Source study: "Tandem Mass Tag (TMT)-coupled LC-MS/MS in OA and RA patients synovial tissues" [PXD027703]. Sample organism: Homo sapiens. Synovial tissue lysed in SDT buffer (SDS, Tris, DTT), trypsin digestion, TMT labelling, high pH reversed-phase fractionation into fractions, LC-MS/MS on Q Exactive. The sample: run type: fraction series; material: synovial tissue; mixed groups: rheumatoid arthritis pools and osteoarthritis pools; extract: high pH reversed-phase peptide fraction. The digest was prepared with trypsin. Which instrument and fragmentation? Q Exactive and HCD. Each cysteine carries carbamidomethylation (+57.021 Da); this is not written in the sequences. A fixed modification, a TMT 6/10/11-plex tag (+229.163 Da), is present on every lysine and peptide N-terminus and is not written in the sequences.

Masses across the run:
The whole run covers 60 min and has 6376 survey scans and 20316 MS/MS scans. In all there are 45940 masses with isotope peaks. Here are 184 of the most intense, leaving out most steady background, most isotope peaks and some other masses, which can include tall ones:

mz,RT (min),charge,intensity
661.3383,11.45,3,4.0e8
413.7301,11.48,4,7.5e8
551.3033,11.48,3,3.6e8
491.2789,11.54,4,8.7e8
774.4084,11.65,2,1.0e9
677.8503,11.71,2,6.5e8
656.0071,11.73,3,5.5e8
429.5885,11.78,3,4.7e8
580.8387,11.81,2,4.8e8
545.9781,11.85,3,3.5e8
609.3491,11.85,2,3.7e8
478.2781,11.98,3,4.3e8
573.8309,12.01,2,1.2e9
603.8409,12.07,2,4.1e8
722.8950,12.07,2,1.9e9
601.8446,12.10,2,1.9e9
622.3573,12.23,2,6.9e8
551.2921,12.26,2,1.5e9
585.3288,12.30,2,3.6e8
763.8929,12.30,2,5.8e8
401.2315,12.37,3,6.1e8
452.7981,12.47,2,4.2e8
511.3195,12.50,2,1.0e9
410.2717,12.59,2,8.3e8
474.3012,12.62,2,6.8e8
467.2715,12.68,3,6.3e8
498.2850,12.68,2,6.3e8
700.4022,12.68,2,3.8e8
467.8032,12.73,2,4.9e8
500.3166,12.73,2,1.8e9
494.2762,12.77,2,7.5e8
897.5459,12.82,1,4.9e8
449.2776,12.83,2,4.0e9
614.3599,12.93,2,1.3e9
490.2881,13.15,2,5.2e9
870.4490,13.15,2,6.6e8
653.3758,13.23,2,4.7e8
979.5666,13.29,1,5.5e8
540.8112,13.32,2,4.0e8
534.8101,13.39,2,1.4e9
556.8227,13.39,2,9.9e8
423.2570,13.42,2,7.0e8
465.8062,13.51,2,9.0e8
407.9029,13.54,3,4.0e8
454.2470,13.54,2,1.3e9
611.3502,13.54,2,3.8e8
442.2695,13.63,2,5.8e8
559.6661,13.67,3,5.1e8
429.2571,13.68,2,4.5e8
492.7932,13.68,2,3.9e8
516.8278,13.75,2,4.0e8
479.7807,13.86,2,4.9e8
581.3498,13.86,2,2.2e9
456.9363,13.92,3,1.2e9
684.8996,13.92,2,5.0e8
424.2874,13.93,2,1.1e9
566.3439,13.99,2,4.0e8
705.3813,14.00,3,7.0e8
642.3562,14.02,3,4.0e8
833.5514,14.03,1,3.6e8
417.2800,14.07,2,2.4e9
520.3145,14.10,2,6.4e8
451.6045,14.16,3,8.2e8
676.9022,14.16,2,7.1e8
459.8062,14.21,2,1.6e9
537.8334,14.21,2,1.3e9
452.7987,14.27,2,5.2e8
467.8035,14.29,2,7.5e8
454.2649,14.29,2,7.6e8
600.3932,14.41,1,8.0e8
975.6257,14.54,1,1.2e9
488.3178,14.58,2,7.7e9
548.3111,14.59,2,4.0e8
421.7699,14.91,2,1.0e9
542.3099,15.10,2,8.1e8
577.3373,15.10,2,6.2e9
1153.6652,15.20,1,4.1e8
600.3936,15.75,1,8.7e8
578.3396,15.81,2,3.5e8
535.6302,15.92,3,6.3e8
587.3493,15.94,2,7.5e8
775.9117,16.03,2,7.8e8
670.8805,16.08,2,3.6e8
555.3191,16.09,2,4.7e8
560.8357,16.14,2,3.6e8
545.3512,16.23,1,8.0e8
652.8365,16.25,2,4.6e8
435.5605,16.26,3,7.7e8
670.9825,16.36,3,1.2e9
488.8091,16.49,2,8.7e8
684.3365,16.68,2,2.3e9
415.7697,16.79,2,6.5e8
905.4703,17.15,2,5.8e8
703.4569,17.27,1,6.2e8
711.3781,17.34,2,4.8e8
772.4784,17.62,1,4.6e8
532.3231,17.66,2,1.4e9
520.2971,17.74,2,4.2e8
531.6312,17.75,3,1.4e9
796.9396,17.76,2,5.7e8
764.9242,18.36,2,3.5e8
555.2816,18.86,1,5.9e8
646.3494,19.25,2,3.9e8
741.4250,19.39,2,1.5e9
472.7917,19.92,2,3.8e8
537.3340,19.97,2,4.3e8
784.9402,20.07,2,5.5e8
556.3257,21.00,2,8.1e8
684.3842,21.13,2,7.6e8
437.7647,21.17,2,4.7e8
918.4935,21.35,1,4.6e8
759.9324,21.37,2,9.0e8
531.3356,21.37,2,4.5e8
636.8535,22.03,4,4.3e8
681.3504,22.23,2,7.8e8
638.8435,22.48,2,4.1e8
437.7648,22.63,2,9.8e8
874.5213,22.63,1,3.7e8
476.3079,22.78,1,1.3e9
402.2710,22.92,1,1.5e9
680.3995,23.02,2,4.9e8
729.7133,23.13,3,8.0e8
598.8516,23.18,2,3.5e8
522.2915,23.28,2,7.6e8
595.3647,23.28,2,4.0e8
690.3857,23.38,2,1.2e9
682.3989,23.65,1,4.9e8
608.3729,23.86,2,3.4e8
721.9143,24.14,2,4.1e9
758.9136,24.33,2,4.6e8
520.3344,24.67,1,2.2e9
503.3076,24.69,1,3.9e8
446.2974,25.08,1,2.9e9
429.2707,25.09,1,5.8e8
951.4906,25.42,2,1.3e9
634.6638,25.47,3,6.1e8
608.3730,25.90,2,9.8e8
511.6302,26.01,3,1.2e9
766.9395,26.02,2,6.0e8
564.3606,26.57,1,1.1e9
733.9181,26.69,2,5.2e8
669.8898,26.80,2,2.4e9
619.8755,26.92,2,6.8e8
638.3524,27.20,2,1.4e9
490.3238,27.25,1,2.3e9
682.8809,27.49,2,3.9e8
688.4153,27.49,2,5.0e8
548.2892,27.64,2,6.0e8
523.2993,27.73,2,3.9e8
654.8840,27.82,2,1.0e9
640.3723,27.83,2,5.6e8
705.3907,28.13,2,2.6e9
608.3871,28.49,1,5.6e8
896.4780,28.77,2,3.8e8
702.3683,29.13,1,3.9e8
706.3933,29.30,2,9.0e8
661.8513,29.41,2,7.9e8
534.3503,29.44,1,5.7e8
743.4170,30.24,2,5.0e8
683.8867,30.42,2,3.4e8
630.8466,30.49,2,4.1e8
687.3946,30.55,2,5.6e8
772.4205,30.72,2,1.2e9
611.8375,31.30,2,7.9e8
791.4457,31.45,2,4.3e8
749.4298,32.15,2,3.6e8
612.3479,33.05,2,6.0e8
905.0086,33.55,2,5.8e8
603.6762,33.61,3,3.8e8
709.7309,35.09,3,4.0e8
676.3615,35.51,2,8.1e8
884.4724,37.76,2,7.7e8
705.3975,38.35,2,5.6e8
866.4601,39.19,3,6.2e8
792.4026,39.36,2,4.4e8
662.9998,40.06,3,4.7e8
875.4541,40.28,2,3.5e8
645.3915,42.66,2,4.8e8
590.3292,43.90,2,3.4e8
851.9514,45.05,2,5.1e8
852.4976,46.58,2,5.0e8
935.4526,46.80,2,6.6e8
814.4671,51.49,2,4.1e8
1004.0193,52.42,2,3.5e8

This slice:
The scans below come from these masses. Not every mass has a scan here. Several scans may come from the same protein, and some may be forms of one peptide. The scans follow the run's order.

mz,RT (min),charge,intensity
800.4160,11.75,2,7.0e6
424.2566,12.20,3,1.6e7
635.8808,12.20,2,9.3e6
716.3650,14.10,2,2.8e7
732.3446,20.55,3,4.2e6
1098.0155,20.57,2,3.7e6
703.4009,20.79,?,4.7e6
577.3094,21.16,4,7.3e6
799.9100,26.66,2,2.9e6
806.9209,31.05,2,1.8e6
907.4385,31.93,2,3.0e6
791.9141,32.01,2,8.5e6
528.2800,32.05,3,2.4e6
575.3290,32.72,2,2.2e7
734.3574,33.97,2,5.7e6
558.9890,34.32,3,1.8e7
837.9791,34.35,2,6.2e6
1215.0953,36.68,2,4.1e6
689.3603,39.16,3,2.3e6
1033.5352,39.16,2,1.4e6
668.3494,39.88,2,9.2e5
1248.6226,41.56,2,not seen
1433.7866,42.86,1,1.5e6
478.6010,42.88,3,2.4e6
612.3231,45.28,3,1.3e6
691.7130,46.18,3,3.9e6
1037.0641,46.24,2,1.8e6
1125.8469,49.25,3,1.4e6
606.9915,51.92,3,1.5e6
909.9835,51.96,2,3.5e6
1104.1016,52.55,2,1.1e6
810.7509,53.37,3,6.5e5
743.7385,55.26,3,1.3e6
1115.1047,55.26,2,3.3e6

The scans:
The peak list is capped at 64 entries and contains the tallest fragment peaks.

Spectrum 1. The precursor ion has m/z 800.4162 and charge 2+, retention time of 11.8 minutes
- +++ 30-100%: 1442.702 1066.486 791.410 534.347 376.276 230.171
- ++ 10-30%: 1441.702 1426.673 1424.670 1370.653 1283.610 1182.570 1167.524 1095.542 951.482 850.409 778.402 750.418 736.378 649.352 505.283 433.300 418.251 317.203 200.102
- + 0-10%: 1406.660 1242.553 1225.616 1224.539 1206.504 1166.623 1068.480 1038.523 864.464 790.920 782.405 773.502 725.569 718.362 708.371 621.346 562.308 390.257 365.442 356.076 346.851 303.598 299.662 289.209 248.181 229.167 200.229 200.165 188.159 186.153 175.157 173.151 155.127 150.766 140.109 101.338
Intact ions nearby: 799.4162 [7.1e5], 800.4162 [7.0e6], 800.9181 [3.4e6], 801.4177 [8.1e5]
Annotated peaks: 376.28 -> y1 +K; 433.30 -> y2 +G; 534.35 -> y3 +T; 750.42 -> y5 +TD; 864.46 -> y6 +N; 951.48 -> y7 +S; 1038.52 -> y8 +S; 1095.54 -> y9 +G; 1182.57 -> y10 +S; 1283.61 -> y11 +T; 317.20 -> b1 +S; 418.25 -> b2 +T; 505.28 -> b3 +S; 562.31 -> b4 +G; 736.38 -> b6 +SS; 850.41 -> b7 +N; 1066.49 -> b9 +TD; 1167.52 -> b10 +T; 1224.54 -> b11 +G; 718.36 -> b6-H2O; 289.21 -> a1; 390.26 -> a2; 708.37 -> a6; 791.41 -> precursor-H2O^2+; 230.17 -> cleaved tag
First choice: STSGSSNTDTGK (confidence 99%)
From: Non-selective voltage-gated ion channel VDAC2 (VDAC2, P45880)

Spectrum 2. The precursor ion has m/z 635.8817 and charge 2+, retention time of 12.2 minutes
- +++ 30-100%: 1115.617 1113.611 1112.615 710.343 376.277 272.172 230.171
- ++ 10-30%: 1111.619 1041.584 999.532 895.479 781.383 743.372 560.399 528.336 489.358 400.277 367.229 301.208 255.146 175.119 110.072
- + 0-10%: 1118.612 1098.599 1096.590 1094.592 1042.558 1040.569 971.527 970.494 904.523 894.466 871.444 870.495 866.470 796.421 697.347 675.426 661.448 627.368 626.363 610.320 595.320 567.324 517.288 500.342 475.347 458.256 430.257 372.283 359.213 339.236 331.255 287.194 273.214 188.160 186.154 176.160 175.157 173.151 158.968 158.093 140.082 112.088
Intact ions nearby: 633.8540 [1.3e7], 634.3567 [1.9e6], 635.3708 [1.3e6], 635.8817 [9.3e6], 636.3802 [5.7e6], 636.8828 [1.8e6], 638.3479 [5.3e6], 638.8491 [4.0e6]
Annotated peaks: 376.28 -> y1 +K; 475.35 -> y2 +V; 661.45 -> y4 +SV; 904.52 -> y6 +NE; 367.23 -> b1 +H; 610.32 -> b3 +NE; 697.35 -> b4 +S; 796.42 -> b5 +V; 895.48 -> b6 +V; 339.24 -> a1; 627.37 -> precursor-NH3^2+; 110.07 -> Imm-H; 230.17 -> cleaved tag
First choice: HNESVVK (confidence 90%)
From: 26S proteasome non-ATPase regulatory subunit 14 (PSMD14, O00487)

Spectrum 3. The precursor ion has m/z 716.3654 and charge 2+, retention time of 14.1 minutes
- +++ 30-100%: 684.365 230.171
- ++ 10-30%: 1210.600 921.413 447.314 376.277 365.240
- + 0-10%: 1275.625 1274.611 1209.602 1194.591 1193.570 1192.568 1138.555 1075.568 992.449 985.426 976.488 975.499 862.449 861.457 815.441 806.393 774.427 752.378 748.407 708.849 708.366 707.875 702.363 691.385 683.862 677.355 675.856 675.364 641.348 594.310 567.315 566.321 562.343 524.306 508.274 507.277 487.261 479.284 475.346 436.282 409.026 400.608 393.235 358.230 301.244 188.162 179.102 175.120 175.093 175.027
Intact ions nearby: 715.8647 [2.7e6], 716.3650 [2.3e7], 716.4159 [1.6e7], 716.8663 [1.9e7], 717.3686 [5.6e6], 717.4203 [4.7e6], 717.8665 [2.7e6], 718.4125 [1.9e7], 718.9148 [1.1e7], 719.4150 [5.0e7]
Annotated peaks: 376.28 -> y1 +K; 447.31 -> y2 +A; 562.34 -> y3 +D; 691.39 -> y4 +E; 393.24 -> b1 +Y; 507.28 -> b2 +N; 594.31 -> b3 +S; 774.43 -> y5-CH4SO; 861.46 -> y6-CH4SO; 975.50 -> y7-CH4SO; 806.39 -> b5-CH4SO; 921.41 -> b6-CH4SO; 992.45 -> b7-CH4SO; 365.24 -> a1; 479.28 -> a2; 566.32 -> a3; 684.37 -> precursor-CH4SO^2+; 230.17 -> cleaved tag
First choice: YNSM(ox)EDAK (confidence 99%)
From: Thioredoxin domain-containing protein 5 (TXNDC5, Q8NBS9)

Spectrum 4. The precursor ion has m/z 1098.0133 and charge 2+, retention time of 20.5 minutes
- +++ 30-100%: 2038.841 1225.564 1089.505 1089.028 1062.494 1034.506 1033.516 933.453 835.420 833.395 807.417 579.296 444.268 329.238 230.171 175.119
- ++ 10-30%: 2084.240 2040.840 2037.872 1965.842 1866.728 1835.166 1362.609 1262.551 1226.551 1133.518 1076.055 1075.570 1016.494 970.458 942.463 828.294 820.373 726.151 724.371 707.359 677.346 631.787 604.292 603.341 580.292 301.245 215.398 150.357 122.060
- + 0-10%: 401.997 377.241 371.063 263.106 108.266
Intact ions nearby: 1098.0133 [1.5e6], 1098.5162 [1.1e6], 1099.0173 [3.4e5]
Annotated peaks: 175.12 -> y1 +R; 820.37 -> y7; 933.45 -> y8 +L; 1062.49 -> y9 +E; 1225.56 -> y10 +Y; 1362.61 -> y11 +H; 329.24 -> b1 +V; 444.27 -> b2 +D; 604.29 -> b3 +C; 833.40 -> b5 +TQ; 970.46 -> b6 +H; 1133.52 -> b7 +Y; 1262.55 -> b8 +E; 631.79 -> b8^2+; 301.25 -> a1; 942.46 -> a6; 1089.51 -> precursor-NH3^2+; 230.17 -> cleaved tag
First choice: VDCTQHYELCSGNQVR (confidence 99%)
From: Thioredoxin domain-containing protein 5 (TXNDC5, Q8NBS9)

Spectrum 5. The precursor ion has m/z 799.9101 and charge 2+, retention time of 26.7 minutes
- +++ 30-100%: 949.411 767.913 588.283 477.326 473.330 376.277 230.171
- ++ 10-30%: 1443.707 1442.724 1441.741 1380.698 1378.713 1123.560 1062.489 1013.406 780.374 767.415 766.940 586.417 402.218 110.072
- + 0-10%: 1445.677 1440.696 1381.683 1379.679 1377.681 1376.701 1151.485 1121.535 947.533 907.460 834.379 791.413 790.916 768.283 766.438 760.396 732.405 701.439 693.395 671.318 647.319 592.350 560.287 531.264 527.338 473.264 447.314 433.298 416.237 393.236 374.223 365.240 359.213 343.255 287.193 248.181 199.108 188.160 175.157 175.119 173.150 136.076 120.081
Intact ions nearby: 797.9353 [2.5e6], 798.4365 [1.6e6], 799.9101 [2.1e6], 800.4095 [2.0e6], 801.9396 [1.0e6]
Annotated peaks: 376.28 -> y1 +K; 473.33 -> y2 +P; 586.42 -> y3 +L; 701.44 -> y4 +D; 287.19 -> b1 +G; 402.22 -> b2 +D; 473.26 -> b3 +A; 588.28 -> b4 +D; 1013.41 -> b7 +M(ox)YD; 671.32 -> b5-CH4SO; 949.41 -> b7-CH4SO; 374.22 -> a2; 560.29 -> a4; 767.91 -> precursor-CH4SO^2+; 790.92 -> precursor-H2O^2+; 791.41 -> precursor-NH3^2+; 136.08 -> Imm-Y; 230.17 -> cleaved tag
First choice: GDADM(ox)YDLPK (confidence 99%)
From: Emerin (EMD, P50402)

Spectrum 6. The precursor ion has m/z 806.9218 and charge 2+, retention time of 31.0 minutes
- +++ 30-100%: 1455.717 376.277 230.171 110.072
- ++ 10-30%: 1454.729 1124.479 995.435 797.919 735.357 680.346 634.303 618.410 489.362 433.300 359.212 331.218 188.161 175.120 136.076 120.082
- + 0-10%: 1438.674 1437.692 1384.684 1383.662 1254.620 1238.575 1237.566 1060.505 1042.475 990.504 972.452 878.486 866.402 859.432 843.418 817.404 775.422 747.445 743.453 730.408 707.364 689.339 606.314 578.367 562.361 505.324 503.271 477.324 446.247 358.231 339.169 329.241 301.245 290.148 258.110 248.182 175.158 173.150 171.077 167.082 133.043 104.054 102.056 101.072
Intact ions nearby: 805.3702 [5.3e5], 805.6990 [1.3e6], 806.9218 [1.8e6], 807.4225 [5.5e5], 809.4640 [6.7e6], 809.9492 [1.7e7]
Annotated peaks: 376.28 -> y1 +K; 489.36 -> y2 +L; 618.41 -> y3 +E; 747.45 -> y4 +E; 878.49 -> y5 +M; 1254.62 -> y9; 359.21 -> b1 +E; 446.25 -> b2 +S; 503.27 -> b3 +G; 634.30 -> b4 +M; 735.36 -> b5 +T; 866.40 -> b6 +M; 995.44 -> b7 +E; 1124.48 -> b8 +E; 1237.57 -> b9 +L; 730.41 -> y4-NH3; 331.22 -> a1; 606.31 -> a4; 707.36 -> a5; 797.92 -> precursor-H2O^2+; 102.06 -> Imm-E; 104.05 -> Imm-M; 230.17 -> cleaved tag
First choice: ESGMTMEELK (confidence 99%)
From: C4b-binding protein beta chain (C4BPB, P20851)

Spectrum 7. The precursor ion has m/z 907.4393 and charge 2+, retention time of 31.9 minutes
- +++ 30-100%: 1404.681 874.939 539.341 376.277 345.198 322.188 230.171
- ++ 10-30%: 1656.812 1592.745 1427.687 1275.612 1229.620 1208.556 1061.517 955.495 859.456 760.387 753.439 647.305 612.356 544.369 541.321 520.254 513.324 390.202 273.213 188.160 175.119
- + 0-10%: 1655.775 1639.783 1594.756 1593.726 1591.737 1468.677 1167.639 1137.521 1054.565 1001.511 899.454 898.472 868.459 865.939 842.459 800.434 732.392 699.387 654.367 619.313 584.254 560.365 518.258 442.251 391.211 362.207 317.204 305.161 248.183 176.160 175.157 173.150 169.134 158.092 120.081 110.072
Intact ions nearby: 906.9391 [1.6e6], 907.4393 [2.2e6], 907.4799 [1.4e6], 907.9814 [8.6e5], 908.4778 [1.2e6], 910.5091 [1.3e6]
Annotated peaks: 175.12 -> y1 +R; 322.19 -> y2 +F; 584.25 -> y4 +M(ox)D; 1468.68 -> y13; 345.20 -> b1 +D; 442.25 -> b2 +P; 541.32 -> b3 +V; 612.36 -> b4 +A; 699.39 -> b5 +S; 800.43 -> b6 +T; 1001.51 -> b8 +SN; 1229.62 -> b10 +LD; 158.09 -> y1-NH3; 305.16 -> y2-NH3; 520.25 -> y4-CH4SO; 1137.52 -> y10-CH4SO; 1208.56 -> y11-CH4SO; 1404.68 -> y13-CH4SO; 1427.69 -> b12-CH4SO; 317.20 -> a1; 513.32 -> a3; 874.94 -> precursor-CH4SO^2+; 120.08 -> Imm-F; 230.17 -> cleaved tag
First choice: DPVASTSNLDM(ox)DFR with an M+1 precursor (confidence 99%)
From: Phospholipid transfer protein (PLTP, P55058)

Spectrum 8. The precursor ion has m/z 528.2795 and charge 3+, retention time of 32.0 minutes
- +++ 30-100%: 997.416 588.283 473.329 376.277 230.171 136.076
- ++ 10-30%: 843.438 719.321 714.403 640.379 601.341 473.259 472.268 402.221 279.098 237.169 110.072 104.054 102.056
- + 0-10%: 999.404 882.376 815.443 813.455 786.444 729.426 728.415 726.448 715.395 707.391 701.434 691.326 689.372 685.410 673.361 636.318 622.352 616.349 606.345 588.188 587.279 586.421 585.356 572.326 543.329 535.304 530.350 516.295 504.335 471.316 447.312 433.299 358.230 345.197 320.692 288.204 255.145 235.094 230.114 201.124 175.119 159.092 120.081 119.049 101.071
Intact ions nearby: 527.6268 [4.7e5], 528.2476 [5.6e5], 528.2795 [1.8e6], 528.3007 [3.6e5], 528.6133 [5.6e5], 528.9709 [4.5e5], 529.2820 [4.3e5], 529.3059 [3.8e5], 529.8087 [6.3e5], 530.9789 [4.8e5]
Relative to scan 5, the neutral mass is about 15.99 Da lighter. Recurring here: scan 5's b2, b3, b4, y1, y2, y3 and y4. Moved by the same mass: scan 5's b7 to 997.42.
Annotated peaks: 376.28 -> y1 +K; 473.33 -> y2 +P; 237.17 -> y2^2+; 586.42 -> y3 +L; 701.43 -> y4 +D; 402.22 -> b2 +GD; 473.26 -> b3 +A; 588.28 -> b4 +D; 719.32 -> b5 +M; 882.38 -> b6 +Y; 997.42 -> b7 +D; 691.33 -> a5; 279.10 -> int(YD); 104.05 -> Imm-M; 136.08 -> Imm-Y; 230.17 -> cleaved tag
First choice: GDADMYDLPK (confidence 99%)
From: Emerin (EMD, P50402)
Another precursor seems to contribute: NQLEEVPSALPR [z=3] - 175.12 -> y1; 543.33 -> y5; 585.36 -> b3; 640.38 -> y6; 714.40 -> b4; 843.44 -> b5

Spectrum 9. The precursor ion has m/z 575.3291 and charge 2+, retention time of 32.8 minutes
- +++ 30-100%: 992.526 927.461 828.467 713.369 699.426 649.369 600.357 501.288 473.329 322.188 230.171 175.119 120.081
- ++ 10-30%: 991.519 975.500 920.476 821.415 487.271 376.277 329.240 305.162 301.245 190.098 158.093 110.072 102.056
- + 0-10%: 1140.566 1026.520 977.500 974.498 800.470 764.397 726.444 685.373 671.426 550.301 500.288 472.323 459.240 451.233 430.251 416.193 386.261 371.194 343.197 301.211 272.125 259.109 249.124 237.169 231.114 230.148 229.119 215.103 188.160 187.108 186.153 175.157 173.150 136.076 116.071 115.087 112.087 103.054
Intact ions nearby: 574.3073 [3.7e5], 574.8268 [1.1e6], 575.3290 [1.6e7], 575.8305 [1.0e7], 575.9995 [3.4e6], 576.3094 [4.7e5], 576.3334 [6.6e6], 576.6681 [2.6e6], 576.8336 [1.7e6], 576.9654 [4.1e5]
Annotated peaks: 175.12 -> y1 +R; 322.19 -> y2 +F; 451.23 -> y3 +E; 550.30 -> y4 +V; 649.37 -> y5 +V; 764.40 -> y6 +D; 821.42 -> y7 +G; 329.24 -> b1 +V; 386.26 -> b2 +G; 501.29 -> b3 +D; 600.36 -> b4 +V; 699.43 -> b5 +V; 828.47 -> b6 +E; 158.09 -> y1-NH3; 305.16 -> y2-NH3; 301.25 -> a1; 800.47 -> a6; 187.11 -> int(DV-CO); 215.10 -> int(DV); 229.12 -> int(VE); 272.13 -> int(GDV); 371.19 -> int(GDVV); 102.06 -> Imm-E; 112.09 -> Imm-R-NH3; 120.08 -> Imm-F; 230.17 -> cleaved tag
First choice: VGDVVEFR (confidence 99%)
From: NADH-cytochrome b5 reductase 1 (CYB5R1, Q9UHQ9)

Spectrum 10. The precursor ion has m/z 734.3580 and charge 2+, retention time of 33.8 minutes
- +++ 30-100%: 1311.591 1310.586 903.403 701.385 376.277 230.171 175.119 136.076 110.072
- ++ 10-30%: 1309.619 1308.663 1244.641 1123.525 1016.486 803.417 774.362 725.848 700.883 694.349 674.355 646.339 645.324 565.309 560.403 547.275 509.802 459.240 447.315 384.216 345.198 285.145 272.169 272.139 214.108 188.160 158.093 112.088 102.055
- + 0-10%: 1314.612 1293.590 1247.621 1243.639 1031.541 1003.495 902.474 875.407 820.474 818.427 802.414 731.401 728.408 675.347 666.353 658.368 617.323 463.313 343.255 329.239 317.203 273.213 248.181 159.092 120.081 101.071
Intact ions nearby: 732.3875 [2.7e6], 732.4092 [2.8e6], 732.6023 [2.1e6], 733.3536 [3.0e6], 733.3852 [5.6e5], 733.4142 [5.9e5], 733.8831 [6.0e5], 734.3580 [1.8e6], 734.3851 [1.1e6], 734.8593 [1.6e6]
Annotated peaks: 175.12 -> y1 +R; 565.31 -> y4 +LYN; 694.35 -> y5 +E; 1123.53 -> y8 +NWE; 345.20 -> b1 +D; 459.24 -> b2 +N; 645.32 -> b3 +W; 774.36 -> b4 +E; 903.40 -> b5 +E; 1016.49 -> b6 +L; 1293.59 -> b8 +YN; 158.09 -> y1-NH3; 272.14 -> y2-NH3; 317.20 -> a1; 617.32 -> a3; 875.41 -> a5; 725.85 -> precursor-NH3^2+; 102.06 -> Imm-E; 112.09 -> Imm-R-NH3; 136.08 -> Imm-Y; 159.09 -> Imm-W; 230.17 -> cleaved tag
First choice: DNWEELYNR (confidence 99%)
From: Puromycin-sensitive aminopeptidase (NPEPPS, P55786)

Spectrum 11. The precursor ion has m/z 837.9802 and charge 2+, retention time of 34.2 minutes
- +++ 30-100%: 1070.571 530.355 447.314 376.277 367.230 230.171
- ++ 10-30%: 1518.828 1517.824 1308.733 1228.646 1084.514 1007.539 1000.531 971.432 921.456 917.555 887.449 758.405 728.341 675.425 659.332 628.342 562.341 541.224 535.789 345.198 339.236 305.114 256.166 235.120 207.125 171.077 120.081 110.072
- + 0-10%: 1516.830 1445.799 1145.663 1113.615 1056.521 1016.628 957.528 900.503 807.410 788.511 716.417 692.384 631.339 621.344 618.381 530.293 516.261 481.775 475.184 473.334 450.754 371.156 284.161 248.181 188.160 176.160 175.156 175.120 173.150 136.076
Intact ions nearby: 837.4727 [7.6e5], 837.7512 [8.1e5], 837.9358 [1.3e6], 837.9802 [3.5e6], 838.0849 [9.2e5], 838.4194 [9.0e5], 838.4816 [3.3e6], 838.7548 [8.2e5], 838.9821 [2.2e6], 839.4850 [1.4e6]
Annotated peaks: 376.28 -> y1 +K; 447.31 -> y2 +A; 562.34 -> y3 +D; 675.43 -> y4 +L; 788.51 -> y5 +I; 917.56 -> y6 +E; 1016.63 -> y7 +V; 1145.66 -> y8 +E; 1308.73 -> y9 +Y; 367.23 -> b1 +H; 530.29 -> b2 +Y; 659.33 -> b3 +E; 758.41 -> b4 +V; 887.45 -> b5 +E; 1000.53 -> b6 +I; 1113.62 -> b7 +L; 1228.65 -> b8 +D; 339.24 -> a1; 631.34 -> a3; 110.07 -> Imm-H; 136.08 -> Imm-Y; 230.17 -> cleaved tag
First choice: HYEVEILDAK (confidence 99%)
From: Very-long-chain enoyl-CoA reductase (TECR, Q9NZ01)

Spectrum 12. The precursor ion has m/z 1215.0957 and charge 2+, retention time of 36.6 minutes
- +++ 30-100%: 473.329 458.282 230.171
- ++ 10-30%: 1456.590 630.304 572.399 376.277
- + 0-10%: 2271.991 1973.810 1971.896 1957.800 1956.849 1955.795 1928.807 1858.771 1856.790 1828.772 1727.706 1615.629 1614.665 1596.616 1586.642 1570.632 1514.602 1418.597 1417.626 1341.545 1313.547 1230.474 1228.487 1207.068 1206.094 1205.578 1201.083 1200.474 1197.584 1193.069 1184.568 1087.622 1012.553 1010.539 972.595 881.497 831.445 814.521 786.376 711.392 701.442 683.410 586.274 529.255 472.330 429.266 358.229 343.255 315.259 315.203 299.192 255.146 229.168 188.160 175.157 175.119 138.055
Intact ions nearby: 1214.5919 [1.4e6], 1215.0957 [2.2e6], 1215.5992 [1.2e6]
Annotated peaks: 175.12 -> y1 +R; 529.26 -> y4 +PCP; 630.30 -> y5 +T; 1417.63 -> y11; 1971.90 -> y16; 343.26 -> b1 +L; 458.28 -> b2 +D; 1012.55 -> b7; 255.15 -> y2-NH3; 315.26 -> a1; 230.17 -> cleaved tag
First choice: LDPQTLDTEQQWDTPCPR (confidence 90%)
From: Olfactomedin-like protein 3 (OLFML3, Q9NRN5)

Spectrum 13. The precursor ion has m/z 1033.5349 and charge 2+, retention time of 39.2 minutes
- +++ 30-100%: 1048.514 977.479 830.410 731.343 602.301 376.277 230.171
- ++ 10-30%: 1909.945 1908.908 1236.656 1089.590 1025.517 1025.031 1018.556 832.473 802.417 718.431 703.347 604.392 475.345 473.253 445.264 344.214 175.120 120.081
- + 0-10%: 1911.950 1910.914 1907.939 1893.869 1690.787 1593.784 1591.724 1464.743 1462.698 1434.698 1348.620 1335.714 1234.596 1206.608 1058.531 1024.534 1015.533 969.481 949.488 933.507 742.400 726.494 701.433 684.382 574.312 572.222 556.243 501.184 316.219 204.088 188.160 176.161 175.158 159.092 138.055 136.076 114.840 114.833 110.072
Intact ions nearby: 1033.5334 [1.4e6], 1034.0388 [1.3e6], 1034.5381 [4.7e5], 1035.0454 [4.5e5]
Annotated peaks: 376.28 -> y1 +K; 475.35 -> y2 +V; 604.39 -> y3 +E; 718.43 -> y4 +N; 832.47 -> y5 +N; 1018.56 -> y6 +W; 1089.59 -> y7 +A; 1236.66 -> y8 +F; 1335.71 -> y9 +V; 344.21 -> b1 +N; 473.25 -> b2 +E; 602.30 -> b3 +E; 731.34 -> b4 +E; 830.41 -> b5 +V; 977.48 -> b6 +F; 1048.51 -> b7 +A; 1234.60 -> b8 +W; 1462.70 -> b10 +NN; 1591.72 -> b11 +E; 1690.79 -> b12 +V; 316.22 -> a1; 445.26 -> a2; 703.35 -> a4; 802.42 -> a5; 949.49 -> a6; 1206.61 -> a8; 1024.53 -> precursor-H2O^2+; 1025.03 -> precursor-NH3^2+; 120.08 -> Imm-F; 159.09 -> Imm-W; 230.17 -> cleaved tag
First choice: NEEEVFAWNNEVK (confidence 99%)
From: Alpha-aminoadipic semialdehyde dehydrogenase (ALDH7A1, P49419)

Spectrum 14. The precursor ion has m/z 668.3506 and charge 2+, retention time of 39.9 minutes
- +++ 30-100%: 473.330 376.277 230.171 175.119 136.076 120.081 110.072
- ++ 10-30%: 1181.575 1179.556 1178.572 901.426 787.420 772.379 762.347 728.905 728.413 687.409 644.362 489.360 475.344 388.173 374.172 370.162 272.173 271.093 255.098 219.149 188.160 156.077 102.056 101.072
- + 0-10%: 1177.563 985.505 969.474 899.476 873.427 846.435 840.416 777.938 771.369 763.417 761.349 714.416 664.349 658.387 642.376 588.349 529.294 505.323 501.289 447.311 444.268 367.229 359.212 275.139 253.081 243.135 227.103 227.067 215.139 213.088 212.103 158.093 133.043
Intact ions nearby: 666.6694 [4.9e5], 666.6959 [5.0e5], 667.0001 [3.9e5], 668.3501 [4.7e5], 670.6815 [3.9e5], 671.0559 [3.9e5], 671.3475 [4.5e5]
Annotated peaks: 175.12 -> y1 +R; 840.42 -> y6; 969.47 -> y7 +E; 367.23 -> b1 +H; 772.38 -> b4 +EFE; 901.43 -> b5 +E; 158.09 -> y1-NH3; 873.43 -> a5; 102.06 -> Imm-E; 110.07 -> Imm-H; 120.08 -> Imm-F; 230.17 -> cleaved tag
First choice: HEFEELFR (confidence 99%)
From: Ubiquitin-like modifier-activating enzyme 7 (UBA7, P41226)

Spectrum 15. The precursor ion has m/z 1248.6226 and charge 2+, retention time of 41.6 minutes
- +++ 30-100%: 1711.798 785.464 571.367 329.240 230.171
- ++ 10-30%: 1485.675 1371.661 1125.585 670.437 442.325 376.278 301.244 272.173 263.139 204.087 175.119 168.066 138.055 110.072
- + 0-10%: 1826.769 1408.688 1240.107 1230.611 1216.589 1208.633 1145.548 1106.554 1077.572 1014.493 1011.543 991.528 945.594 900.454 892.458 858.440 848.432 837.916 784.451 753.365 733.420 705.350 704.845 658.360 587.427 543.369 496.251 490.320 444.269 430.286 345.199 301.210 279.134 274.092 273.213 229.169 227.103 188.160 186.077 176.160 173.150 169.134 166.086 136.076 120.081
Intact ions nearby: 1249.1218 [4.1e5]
Annotated peaks: 175.12 -> y1 +R; 496.25 -> y4 +SAY; 900.45 -> y8; 1145.55 -> y11 +SSA; 1371.66 -> y13 +PE; 1711.80 -> y16 +PEN; 329.24 -> b1 +V; 442.33 -> b2 +L; 571.37 -> b3 +E; 670.44 -> b4 +V; 785.46 -> b5 +D; 301.24 -> a1; 543.37 -> a3; 1240.11 -> precursor-NH3^2+; 227.10 -> int(PE); 136.08 -> Imm-Y; 230.17 -> cleaved tag
First choice: VLEVDPENPESSAGYAISAYR (confidence 90%)
From: Antiviral innate immune response effector IFIT1 (IFIT1, P09914)

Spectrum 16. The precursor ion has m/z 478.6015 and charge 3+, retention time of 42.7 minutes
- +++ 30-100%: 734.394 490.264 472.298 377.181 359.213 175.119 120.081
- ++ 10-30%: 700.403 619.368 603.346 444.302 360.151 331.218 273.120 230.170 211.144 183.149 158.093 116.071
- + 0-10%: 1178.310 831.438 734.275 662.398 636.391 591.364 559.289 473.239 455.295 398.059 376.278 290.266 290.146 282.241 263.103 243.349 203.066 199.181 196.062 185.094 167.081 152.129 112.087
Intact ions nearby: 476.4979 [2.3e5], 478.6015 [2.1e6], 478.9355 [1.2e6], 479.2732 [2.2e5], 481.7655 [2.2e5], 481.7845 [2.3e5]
Annotated peaks: 175.12 -> y1 +R; 290.15 -> y2 +D; 377.18 -> y3 +S; 490.26 -> y4 +I; 603.35 -> y5 +I; 700.40 -> y6 +P; 359.21 -> b1 +E; 472.30 -> b2 +L; 619.37 -> b3 +F; 734.39 -> b4 +D; 158.09 -> y1-NH3; 273.12 -> y2-NH3; 360.15 -> y3-NH3; 473.24 -> y4-NH3; 331.22 -> a1; 444.30 -> a2; 183.15 -> int(PI-CO); 203.07 -> int(SD); 211.14 -> int(PI); 263.10 -> int(FD); 112.09 -> Imm-R-NH3; 120.08 -> Imm-F; 230.17 -> cleaved tag
First choice: ELFDPIISDR (confidence 99%)
From: Creatine kinase M-type (CKM, P06732)

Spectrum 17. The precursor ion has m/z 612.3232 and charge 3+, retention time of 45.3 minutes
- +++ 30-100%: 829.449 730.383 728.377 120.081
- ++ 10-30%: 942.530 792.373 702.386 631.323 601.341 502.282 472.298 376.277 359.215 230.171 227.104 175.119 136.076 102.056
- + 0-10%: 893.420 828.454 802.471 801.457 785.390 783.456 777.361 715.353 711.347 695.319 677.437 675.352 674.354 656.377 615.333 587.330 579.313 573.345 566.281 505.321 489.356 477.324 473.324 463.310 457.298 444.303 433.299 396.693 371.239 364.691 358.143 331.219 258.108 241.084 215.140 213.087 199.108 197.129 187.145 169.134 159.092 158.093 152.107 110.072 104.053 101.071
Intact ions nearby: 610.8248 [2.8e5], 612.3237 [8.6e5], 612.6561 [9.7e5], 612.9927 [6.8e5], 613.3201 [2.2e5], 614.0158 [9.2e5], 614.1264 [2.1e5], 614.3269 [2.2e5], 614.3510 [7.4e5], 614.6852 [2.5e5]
Annotated peaks: 175.12 -> y1 +R; 566.28 -> y4 +M(ox)LM; 695.32 -> y5 +E; 792.37 -> y6 +P; 396.69 -> y6^2+; 893.42 -> y7 +T; 359.22 -> b1 +E; 472.30 -> b2 +I; 601.34 -> b3 +E; 730.38 -> b4 +E; 829.45 -> b5 +V; 942.53 -> b6 +L; 158.09 -> y1-NH3; 502.28 -> y4-CH4SO; 631.32 -> y5-CH4SO; 728.38 -> y6-CH4SO; 364.69 -> y6-CH4SO^2+; 331.22 -> a1; 444.30 -> a2; 573.35 -> a3; 702.39 -> a4; 801.46 -> a5; 187.15 -> int(LT-CO); 197.13 -> int(LT-H2O); 199.11 -> int(TP); 215.14 -> int(LT); 227.10 -> int(PE); 102.06 -> Imm-E; 104.05 -> Imm-M; 230.17 -> cleaved tag
First choice: EIEEVLTPEM(ox)LMR (confidence 50%); or EIEEVLTPEMLM(ox)R (confidence 45%)
From: Kallistatin (SERPINA4, P29622)

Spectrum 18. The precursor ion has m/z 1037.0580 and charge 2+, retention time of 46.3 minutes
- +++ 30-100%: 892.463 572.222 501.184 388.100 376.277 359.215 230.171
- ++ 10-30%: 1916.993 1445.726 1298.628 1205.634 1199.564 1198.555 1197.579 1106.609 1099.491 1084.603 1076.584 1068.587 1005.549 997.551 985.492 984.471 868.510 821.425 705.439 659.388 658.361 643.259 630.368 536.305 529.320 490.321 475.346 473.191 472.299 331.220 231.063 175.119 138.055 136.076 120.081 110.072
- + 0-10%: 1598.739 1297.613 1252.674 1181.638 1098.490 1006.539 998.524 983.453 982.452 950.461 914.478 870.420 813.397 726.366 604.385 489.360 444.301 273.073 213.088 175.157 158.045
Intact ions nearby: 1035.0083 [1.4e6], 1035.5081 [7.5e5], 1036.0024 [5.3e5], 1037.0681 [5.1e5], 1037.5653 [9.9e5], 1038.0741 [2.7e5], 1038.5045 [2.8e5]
Annotated peaks: 376.28 -> y1 +K; 475.35 -> y2 +V; 604.39 -> y3 +E; 705.44 -> y4 +T; 868.51 -> y5 +Y; 997.55 -> y6 +E; 1068.59 -> y7 +A; 359.22 -> b1 +E; 472.30 -> b2 +L; 529.32 -> b3 +G; 658.36 -> b4 +E; 821.43 -> b5 +Y; 892.46 -> b6 +A; 1005.55 -> b7 +L; 1076.58 -> b8 +A; 1205.63 -> b9 +E; 331.22 -> a1; 444.30 -> a2; 630.37 -> a4; 136.08 -> Imm-Y; 230.17 -> cleaved tag
First choice: ELGEYALAEYTEVK (confidence 90%)
From: Retinaldehyde dehydrogenase 3 (ALDH1A3, P47895)

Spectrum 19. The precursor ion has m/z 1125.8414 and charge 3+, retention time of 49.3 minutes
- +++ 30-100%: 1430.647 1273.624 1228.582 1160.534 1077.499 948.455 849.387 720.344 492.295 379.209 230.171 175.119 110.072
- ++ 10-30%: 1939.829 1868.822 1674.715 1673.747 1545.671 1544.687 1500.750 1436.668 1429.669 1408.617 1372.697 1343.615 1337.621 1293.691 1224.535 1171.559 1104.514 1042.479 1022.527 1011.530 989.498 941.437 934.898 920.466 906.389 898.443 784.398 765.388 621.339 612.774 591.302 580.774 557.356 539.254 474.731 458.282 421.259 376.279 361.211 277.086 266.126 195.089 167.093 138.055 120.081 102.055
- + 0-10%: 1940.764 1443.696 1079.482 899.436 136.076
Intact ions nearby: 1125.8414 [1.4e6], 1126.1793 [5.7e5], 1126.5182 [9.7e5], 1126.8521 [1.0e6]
Annotated peaks: 175.12 -> y1 +R; 421.26 -> y3 +FV; 492.30 -> y4 +A; 621.34 -> y5 +E; 784.40 -> y6 +Y; 898.44 -> y7 +N; 1011.53 -> y8 +I; 1171.56 -> y9 +C; 1228.58 -> y10 +G; 1343.62 -> y11 +N(deam); 1430.65 -> y12 +S; 1545.67 -> y13 +D; 1674.72 -> y14 +E; 906.39 -> y15^2+ +H; 934.90 -> y16^2+ +G; 1939.83 -> y17 +A; 361.21 -> b1 +M; 591.30 -> b3 +TE; 720.34 -> b4 +E; 849.39 -> b5 +E; 948.46 -> b6 +V; 1077.50 -> b7 +E; 1224.54 -> b8 +M(ox); 1337.62 -> b9 +L; 1160.53 -> b8-CH4SO; 1273.62 -> b9-CH4SO; 1372.70 -> b10-CH4SO; 1500.75 -> b12-CH4SO; 920.47 -> a6; 1104.51 -> precursor-CH4SO^3+; 167.09 -> int(GH-CO); 195.09 -> int(GH); 266.13 -> int(AGH); 277.09 -> int(EM(ox)); 102.06 -> Imm-E; 110.07 -> Imm-H; 120.08 -> Imm-F; 136.08 -> Imm-Y; 230.17 -> cleaved tag
First choice: MTEEEVEM(ox)LVAGHEDSN(deam)GCINYEAFVR (confidence 99%)
From: Myosin light polypeptide 6 (MYL6, P60660)

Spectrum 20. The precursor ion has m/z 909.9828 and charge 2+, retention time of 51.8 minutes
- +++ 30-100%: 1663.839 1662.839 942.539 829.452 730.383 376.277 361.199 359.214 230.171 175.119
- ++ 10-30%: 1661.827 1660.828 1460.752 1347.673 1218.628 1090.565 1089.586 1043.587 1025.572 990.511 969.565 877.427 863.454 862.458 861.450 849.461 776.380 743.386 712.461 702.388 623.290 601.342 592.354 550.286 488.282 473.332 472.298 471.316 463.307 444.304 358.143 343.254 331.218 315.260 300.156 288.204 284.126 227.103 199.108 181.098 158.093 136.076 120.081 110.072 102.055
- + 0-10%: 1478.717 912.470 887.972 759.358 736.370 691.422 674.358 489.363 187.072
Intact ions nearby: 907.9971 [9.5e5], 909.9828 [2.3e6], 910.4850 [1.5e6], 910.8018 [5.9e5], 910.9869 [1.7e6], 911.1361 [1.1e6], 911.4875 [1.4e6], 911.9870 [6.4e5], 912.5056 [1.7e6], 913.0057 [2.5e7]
Annotated peaks: 175.12 -> y1 +R; 550.29 -> y4 +MLM; 776.38 -> y6 +PE; 877.43 -> y7 +T; 990.51 -> y8 +L; 1089.59 -> y9 +V; 1218.63 -> y10 +E; 1347.67 -> y11 +E; 1460.75 -> y12 +I; 359.21 -> b1 +E; 472.30 -> b2 +I; 601.34 -> b3 +E; 730.38 -> b4 +E; 829.45 -> b5 +V; 942.54 -> b6 +L; 1043.59 -> b7 +T; 158.09 -> y1-NH3; 759.36 -> y6-NH3; 1025.57 -> b7-H2O; 331.22 -> a1; 444.30 -> a2; 702.39 -> a4; 181.10 -> int(TP-H2O); 199.11 -> int(TP); 227.10 -> int(PE); 358.14 -> int(PEM); 102.06 -> Imm-E; 230.17 -> cleaved tag
First choice: EIEEVLTPEMLMR (confidence 99%)
From: Kallistatin (SERPINA4, P29622)

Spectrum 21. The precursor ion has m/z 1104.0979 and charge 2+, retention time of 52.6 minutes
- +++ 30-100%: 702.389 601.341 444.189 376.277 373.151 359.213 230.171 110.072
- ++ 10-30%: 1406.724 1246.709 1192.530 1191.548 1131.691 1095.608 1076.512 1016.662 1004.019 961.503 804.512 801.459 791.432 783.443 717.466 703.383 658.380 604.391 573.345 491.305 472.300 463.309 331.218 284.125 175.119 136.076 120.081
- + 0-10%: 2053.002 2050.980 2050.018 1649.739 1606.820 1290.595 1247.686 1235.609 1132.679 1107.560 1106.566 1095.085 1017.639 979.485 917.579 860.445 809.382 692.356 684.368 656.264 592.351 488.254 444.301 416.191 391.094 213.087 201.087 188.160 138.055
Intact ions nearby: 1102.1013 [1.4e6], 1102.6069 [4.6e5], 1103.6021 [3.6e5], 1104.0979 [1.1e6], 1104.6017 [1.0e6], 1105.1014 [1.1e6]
Annotated peaks: 376.28 -> y1 +K; 491.31 -> y2 +D; 604.39 -> y3 +L; 717.47 -> y4 +L; 804.51 -> y5 +S; 917.58 -> y6 +L; 1016.66 -> y7 +V; 1131.69 -> y8 +D; 1246.71 -> y9 +N(deam); 1406.72 -> y10 +C; 359.21 -> b1 +E; 472.30 -> b2 +L; 601.34 -> b3 +E; 702.39 -> b4 +T; 801.46 -> b5 +V; 961.50 -> b6 +C; 1076.51 -> b7 +N(deam); 1191.55 -> b8 +D; 1290.60 -> b9 +V; 684.37 -> b4-H2O; 783.44 -> b5-H2O; 331.22 -> a1; 444.30 -> a2; 573.35 -> a3; 1095.09 -> precursor-H2O^2+; 391.09 -> int(CN(deam)D); 230.17 -> cleaved tag
First choice: ELETVCN(deam)DVLSLLDK (confidence 99%)
From: 14-3-3 protein eta (YWHAH, Q04917)

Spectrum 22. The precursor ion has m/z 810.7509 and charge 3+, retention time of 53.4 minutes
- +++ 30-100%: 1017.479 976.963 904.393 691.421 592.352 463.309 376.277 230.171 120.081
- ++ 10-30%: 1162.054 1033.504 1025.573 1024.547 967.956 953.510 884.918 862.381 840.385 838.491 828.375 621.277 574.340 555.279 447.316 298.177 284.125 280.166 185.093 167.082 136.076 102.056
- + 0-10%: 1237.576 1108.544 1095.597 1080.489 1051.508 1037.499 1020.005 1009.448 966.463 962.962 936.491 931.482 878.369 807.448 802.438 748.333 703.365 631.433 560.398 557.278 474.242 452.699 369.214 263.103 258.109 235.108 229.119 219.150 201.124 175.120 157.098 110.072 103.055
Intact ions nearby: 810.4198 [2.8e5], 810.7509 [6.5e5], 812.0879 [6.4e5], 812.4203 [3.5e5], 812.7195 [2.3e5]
Annotated peaks: 376.28 -> y1 +K; 447.32 -> y2 +A; 560.40 -> y3 +I; 631.43 -> y4 +A; 807.45 -> b5; 936.49 -> b6 +E; 1051.51 -> b7 +D; 1033.50 -> b7-H2O; 102.06 -> Imm-E; 120.08 -> Imm-F; 230.17 -> cleaved tag
First choice: TSLFEEDEEDDLFAIAK (confidence 90%)
From: WASH complex subunit 2A (WASHC2A, Q641Q2)

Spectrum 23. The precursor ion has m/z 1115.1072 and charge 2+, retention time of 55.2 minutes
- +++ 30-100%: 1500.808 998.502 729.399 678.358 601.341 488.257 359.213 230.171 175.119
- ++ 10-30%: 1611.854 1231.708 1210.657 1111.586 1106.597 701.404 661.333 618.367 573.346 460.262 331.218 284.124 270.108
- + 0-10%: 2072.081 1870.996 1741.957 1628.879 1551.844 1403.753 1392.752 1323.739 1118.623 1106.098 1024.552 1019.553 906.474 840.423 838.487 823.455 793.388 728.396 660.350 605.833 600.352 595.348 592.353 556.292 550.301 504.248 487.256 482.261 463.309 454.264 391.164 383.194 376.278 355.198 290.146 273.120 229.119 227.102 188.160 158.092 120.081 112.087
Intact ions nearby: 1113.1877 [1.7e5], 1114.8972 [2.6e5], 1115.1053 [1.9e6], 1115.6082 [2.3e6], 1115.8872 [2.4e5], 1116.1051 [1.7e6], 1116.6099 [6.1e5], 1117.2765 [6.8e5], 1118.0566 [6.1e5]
Annotated peaks: 175.12 -> y1 +R; 290.15 -> y2 +D; 550.30 -> y4 +FI; 678.36 -> y5 +Q; 793.39 -> y6 +D; 906.47 -> y7 +I; 1019.55 -> y8 +I; 1118.62 -> y9 +V; 1231.71 -> y10 +I; 1403.75 -> y12 +GD; 1500.81 -> y13 +P; 1628.88 -> y14 +Q; 1741.96 -> y15 +I; 1871.00 -> y16 +E; 359.21 -> b1 +E; 488.26 -> b2 +E; 601.34 -> b3 +I; 729.40 -> b4 +Q; 998.50 -> b7 +PGD; 1111.59 -> b8 +I; 1210.66 -> b9 +V; 1323.74 -> b10 +I; 1551.84 -> b12 +ID; 158.09 -> y1-NH3; 273.12 -> y2-NH3; 660.35 -> y5-H2O; 661.33 -> y5-NH3; 1611.85 -> y14-NH3; 331.22 -> a1; 460.26 -> a2; 573.35 -> a3; 701.40 -> a4; 1106.10 -> precursor-H2O^2+; 1106.60 -> precursor-NH3^2+; 229.12 -> int(DI); 270.11 -> int(PGD); 383.19 -> int(PGDI); 391.16 -> int(DQF); 482.26 -> int(PGDIV); 504.25 -> int(IDQF); 595.35 -> int(PGDIVI); 112.09 -> Imm-R-NH3; 120.08 -> Imm-F; 230.17 -> cleaved tag
First choice: EEIQPGDIVIIDQFIDR (confidence 99%)
From: S-methyl-5'-thioadenosine phosphorylase (MTAP, Q13126)

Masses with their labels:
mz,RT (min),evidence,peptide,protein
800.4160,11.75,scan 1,STSGSSNTDTGK,VDAC2
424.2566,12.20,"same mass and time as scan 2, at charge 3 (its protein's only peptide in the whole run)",HNESVVK,PSMD14 (rests on one peptide)
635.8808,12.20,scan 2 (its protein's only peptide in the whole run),HNESVVK,PSMD14 (rests on one peptide)
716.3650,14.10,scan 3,YNSM(ox)EDAK,TXNDC5
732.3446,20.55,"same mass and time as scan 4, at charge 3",VDCTQHYELCSGNQVR,TXNDC5
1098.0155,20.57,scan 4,VDCTQHYELCSGNQVR,TXNDC5
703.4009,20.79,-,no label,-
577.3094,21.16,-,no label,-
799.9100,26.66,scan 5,GDADM(ox)YDLPK,EMD
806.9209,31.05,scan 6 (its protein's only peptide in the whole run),ESGMTMEELK,C4BPB (rests on one peptide)
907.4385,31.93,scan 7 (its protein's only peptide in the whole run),DPVASTSNLDM(ox)DFR with an M+1 precursor,PLTP (rests on one peptide)
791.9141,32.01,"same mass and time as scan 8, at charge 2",GDADMYDLPK,EMD
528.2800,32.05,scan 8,GDADMYDLPK,EMD
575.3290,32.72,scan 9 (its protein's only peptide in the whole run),VGDVVEFR,CYB5R1 (rests on one peptide)
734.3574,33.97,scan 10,DNWEELYNR,NPEPPS
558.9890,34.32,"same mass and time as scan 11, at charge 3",HYEVEILDAK,TECR
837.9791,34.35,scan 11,HYEVEILDAK,TECR
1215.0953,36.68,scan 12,LDPQTLDTEQQWDTPCPR,OLFML3
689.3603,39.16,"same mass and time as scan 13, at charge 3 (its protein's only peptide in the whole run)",NEEEVFAWNNEVK,ALDH7A1 (rests on one peptide)
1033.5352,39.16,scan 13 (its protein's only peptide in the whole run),NEEEVFAWNNEVK,ALDH7A1 (rests on one peptide)
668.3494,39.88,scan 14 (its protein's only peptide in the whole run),HEFEELFR,UBA7 (rests on one peptide)
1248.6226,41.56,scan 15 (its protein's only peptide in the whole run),VLEVDPENPESSAGYAISAYR,IFIT1 (rests on one peptide)
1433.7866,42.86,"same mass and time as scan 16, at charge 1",ELFDPIISDR,CKM
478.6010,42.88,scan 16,ELFDPIISDR,CKM
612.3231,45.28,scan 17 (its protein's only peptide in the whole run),EIEEVLTPEM(ox)LMR (site uncertain),SERPINA4 (rests on one peptide)
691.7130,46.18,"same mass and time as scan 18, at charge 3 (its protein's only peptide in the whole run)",ELGEYALAEYTEVK,ALDH1A3 (rests on one peptide)
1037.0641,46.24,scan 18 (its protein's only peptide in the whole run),ELGEYALAEYTEVK,ALDH1A3 (rests on one peptide)
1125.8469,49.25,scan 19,MTEEEVEM(ox)LVAGHEDSN(deam)GCINYEAFVR,MYL6
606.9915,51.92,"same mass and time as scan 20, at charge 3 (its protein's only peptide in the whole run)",EIEEVLTPEMLMR,SERPINA4 (rests on one peptide)
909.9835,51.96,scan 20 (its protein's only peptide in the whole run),EIEEVLTPEMLMR,SERPINA4 (rests on one peptide)
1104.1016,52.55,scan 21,ELETVCN(deam)DVLSLLDK,YWHAH
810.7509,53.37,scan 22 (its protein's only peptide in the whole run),TSLFEEDEEDDLFAIAK,WASHC2A (rests on one peptide)
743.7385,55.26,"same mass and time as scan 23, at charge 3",EEIQPGDIVIIDQFIDR,MTAP
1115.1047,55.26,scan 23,EEIQPGDIVIIDQFIDR,MTAP

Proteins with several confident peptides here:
- Scans 3 and 4: 2 peptides of Thioredoxin domain-containing protein 5 (TXNDC5, Q8NBS9). These scans cover residues 106-113 and 245-260 of its 432 residues.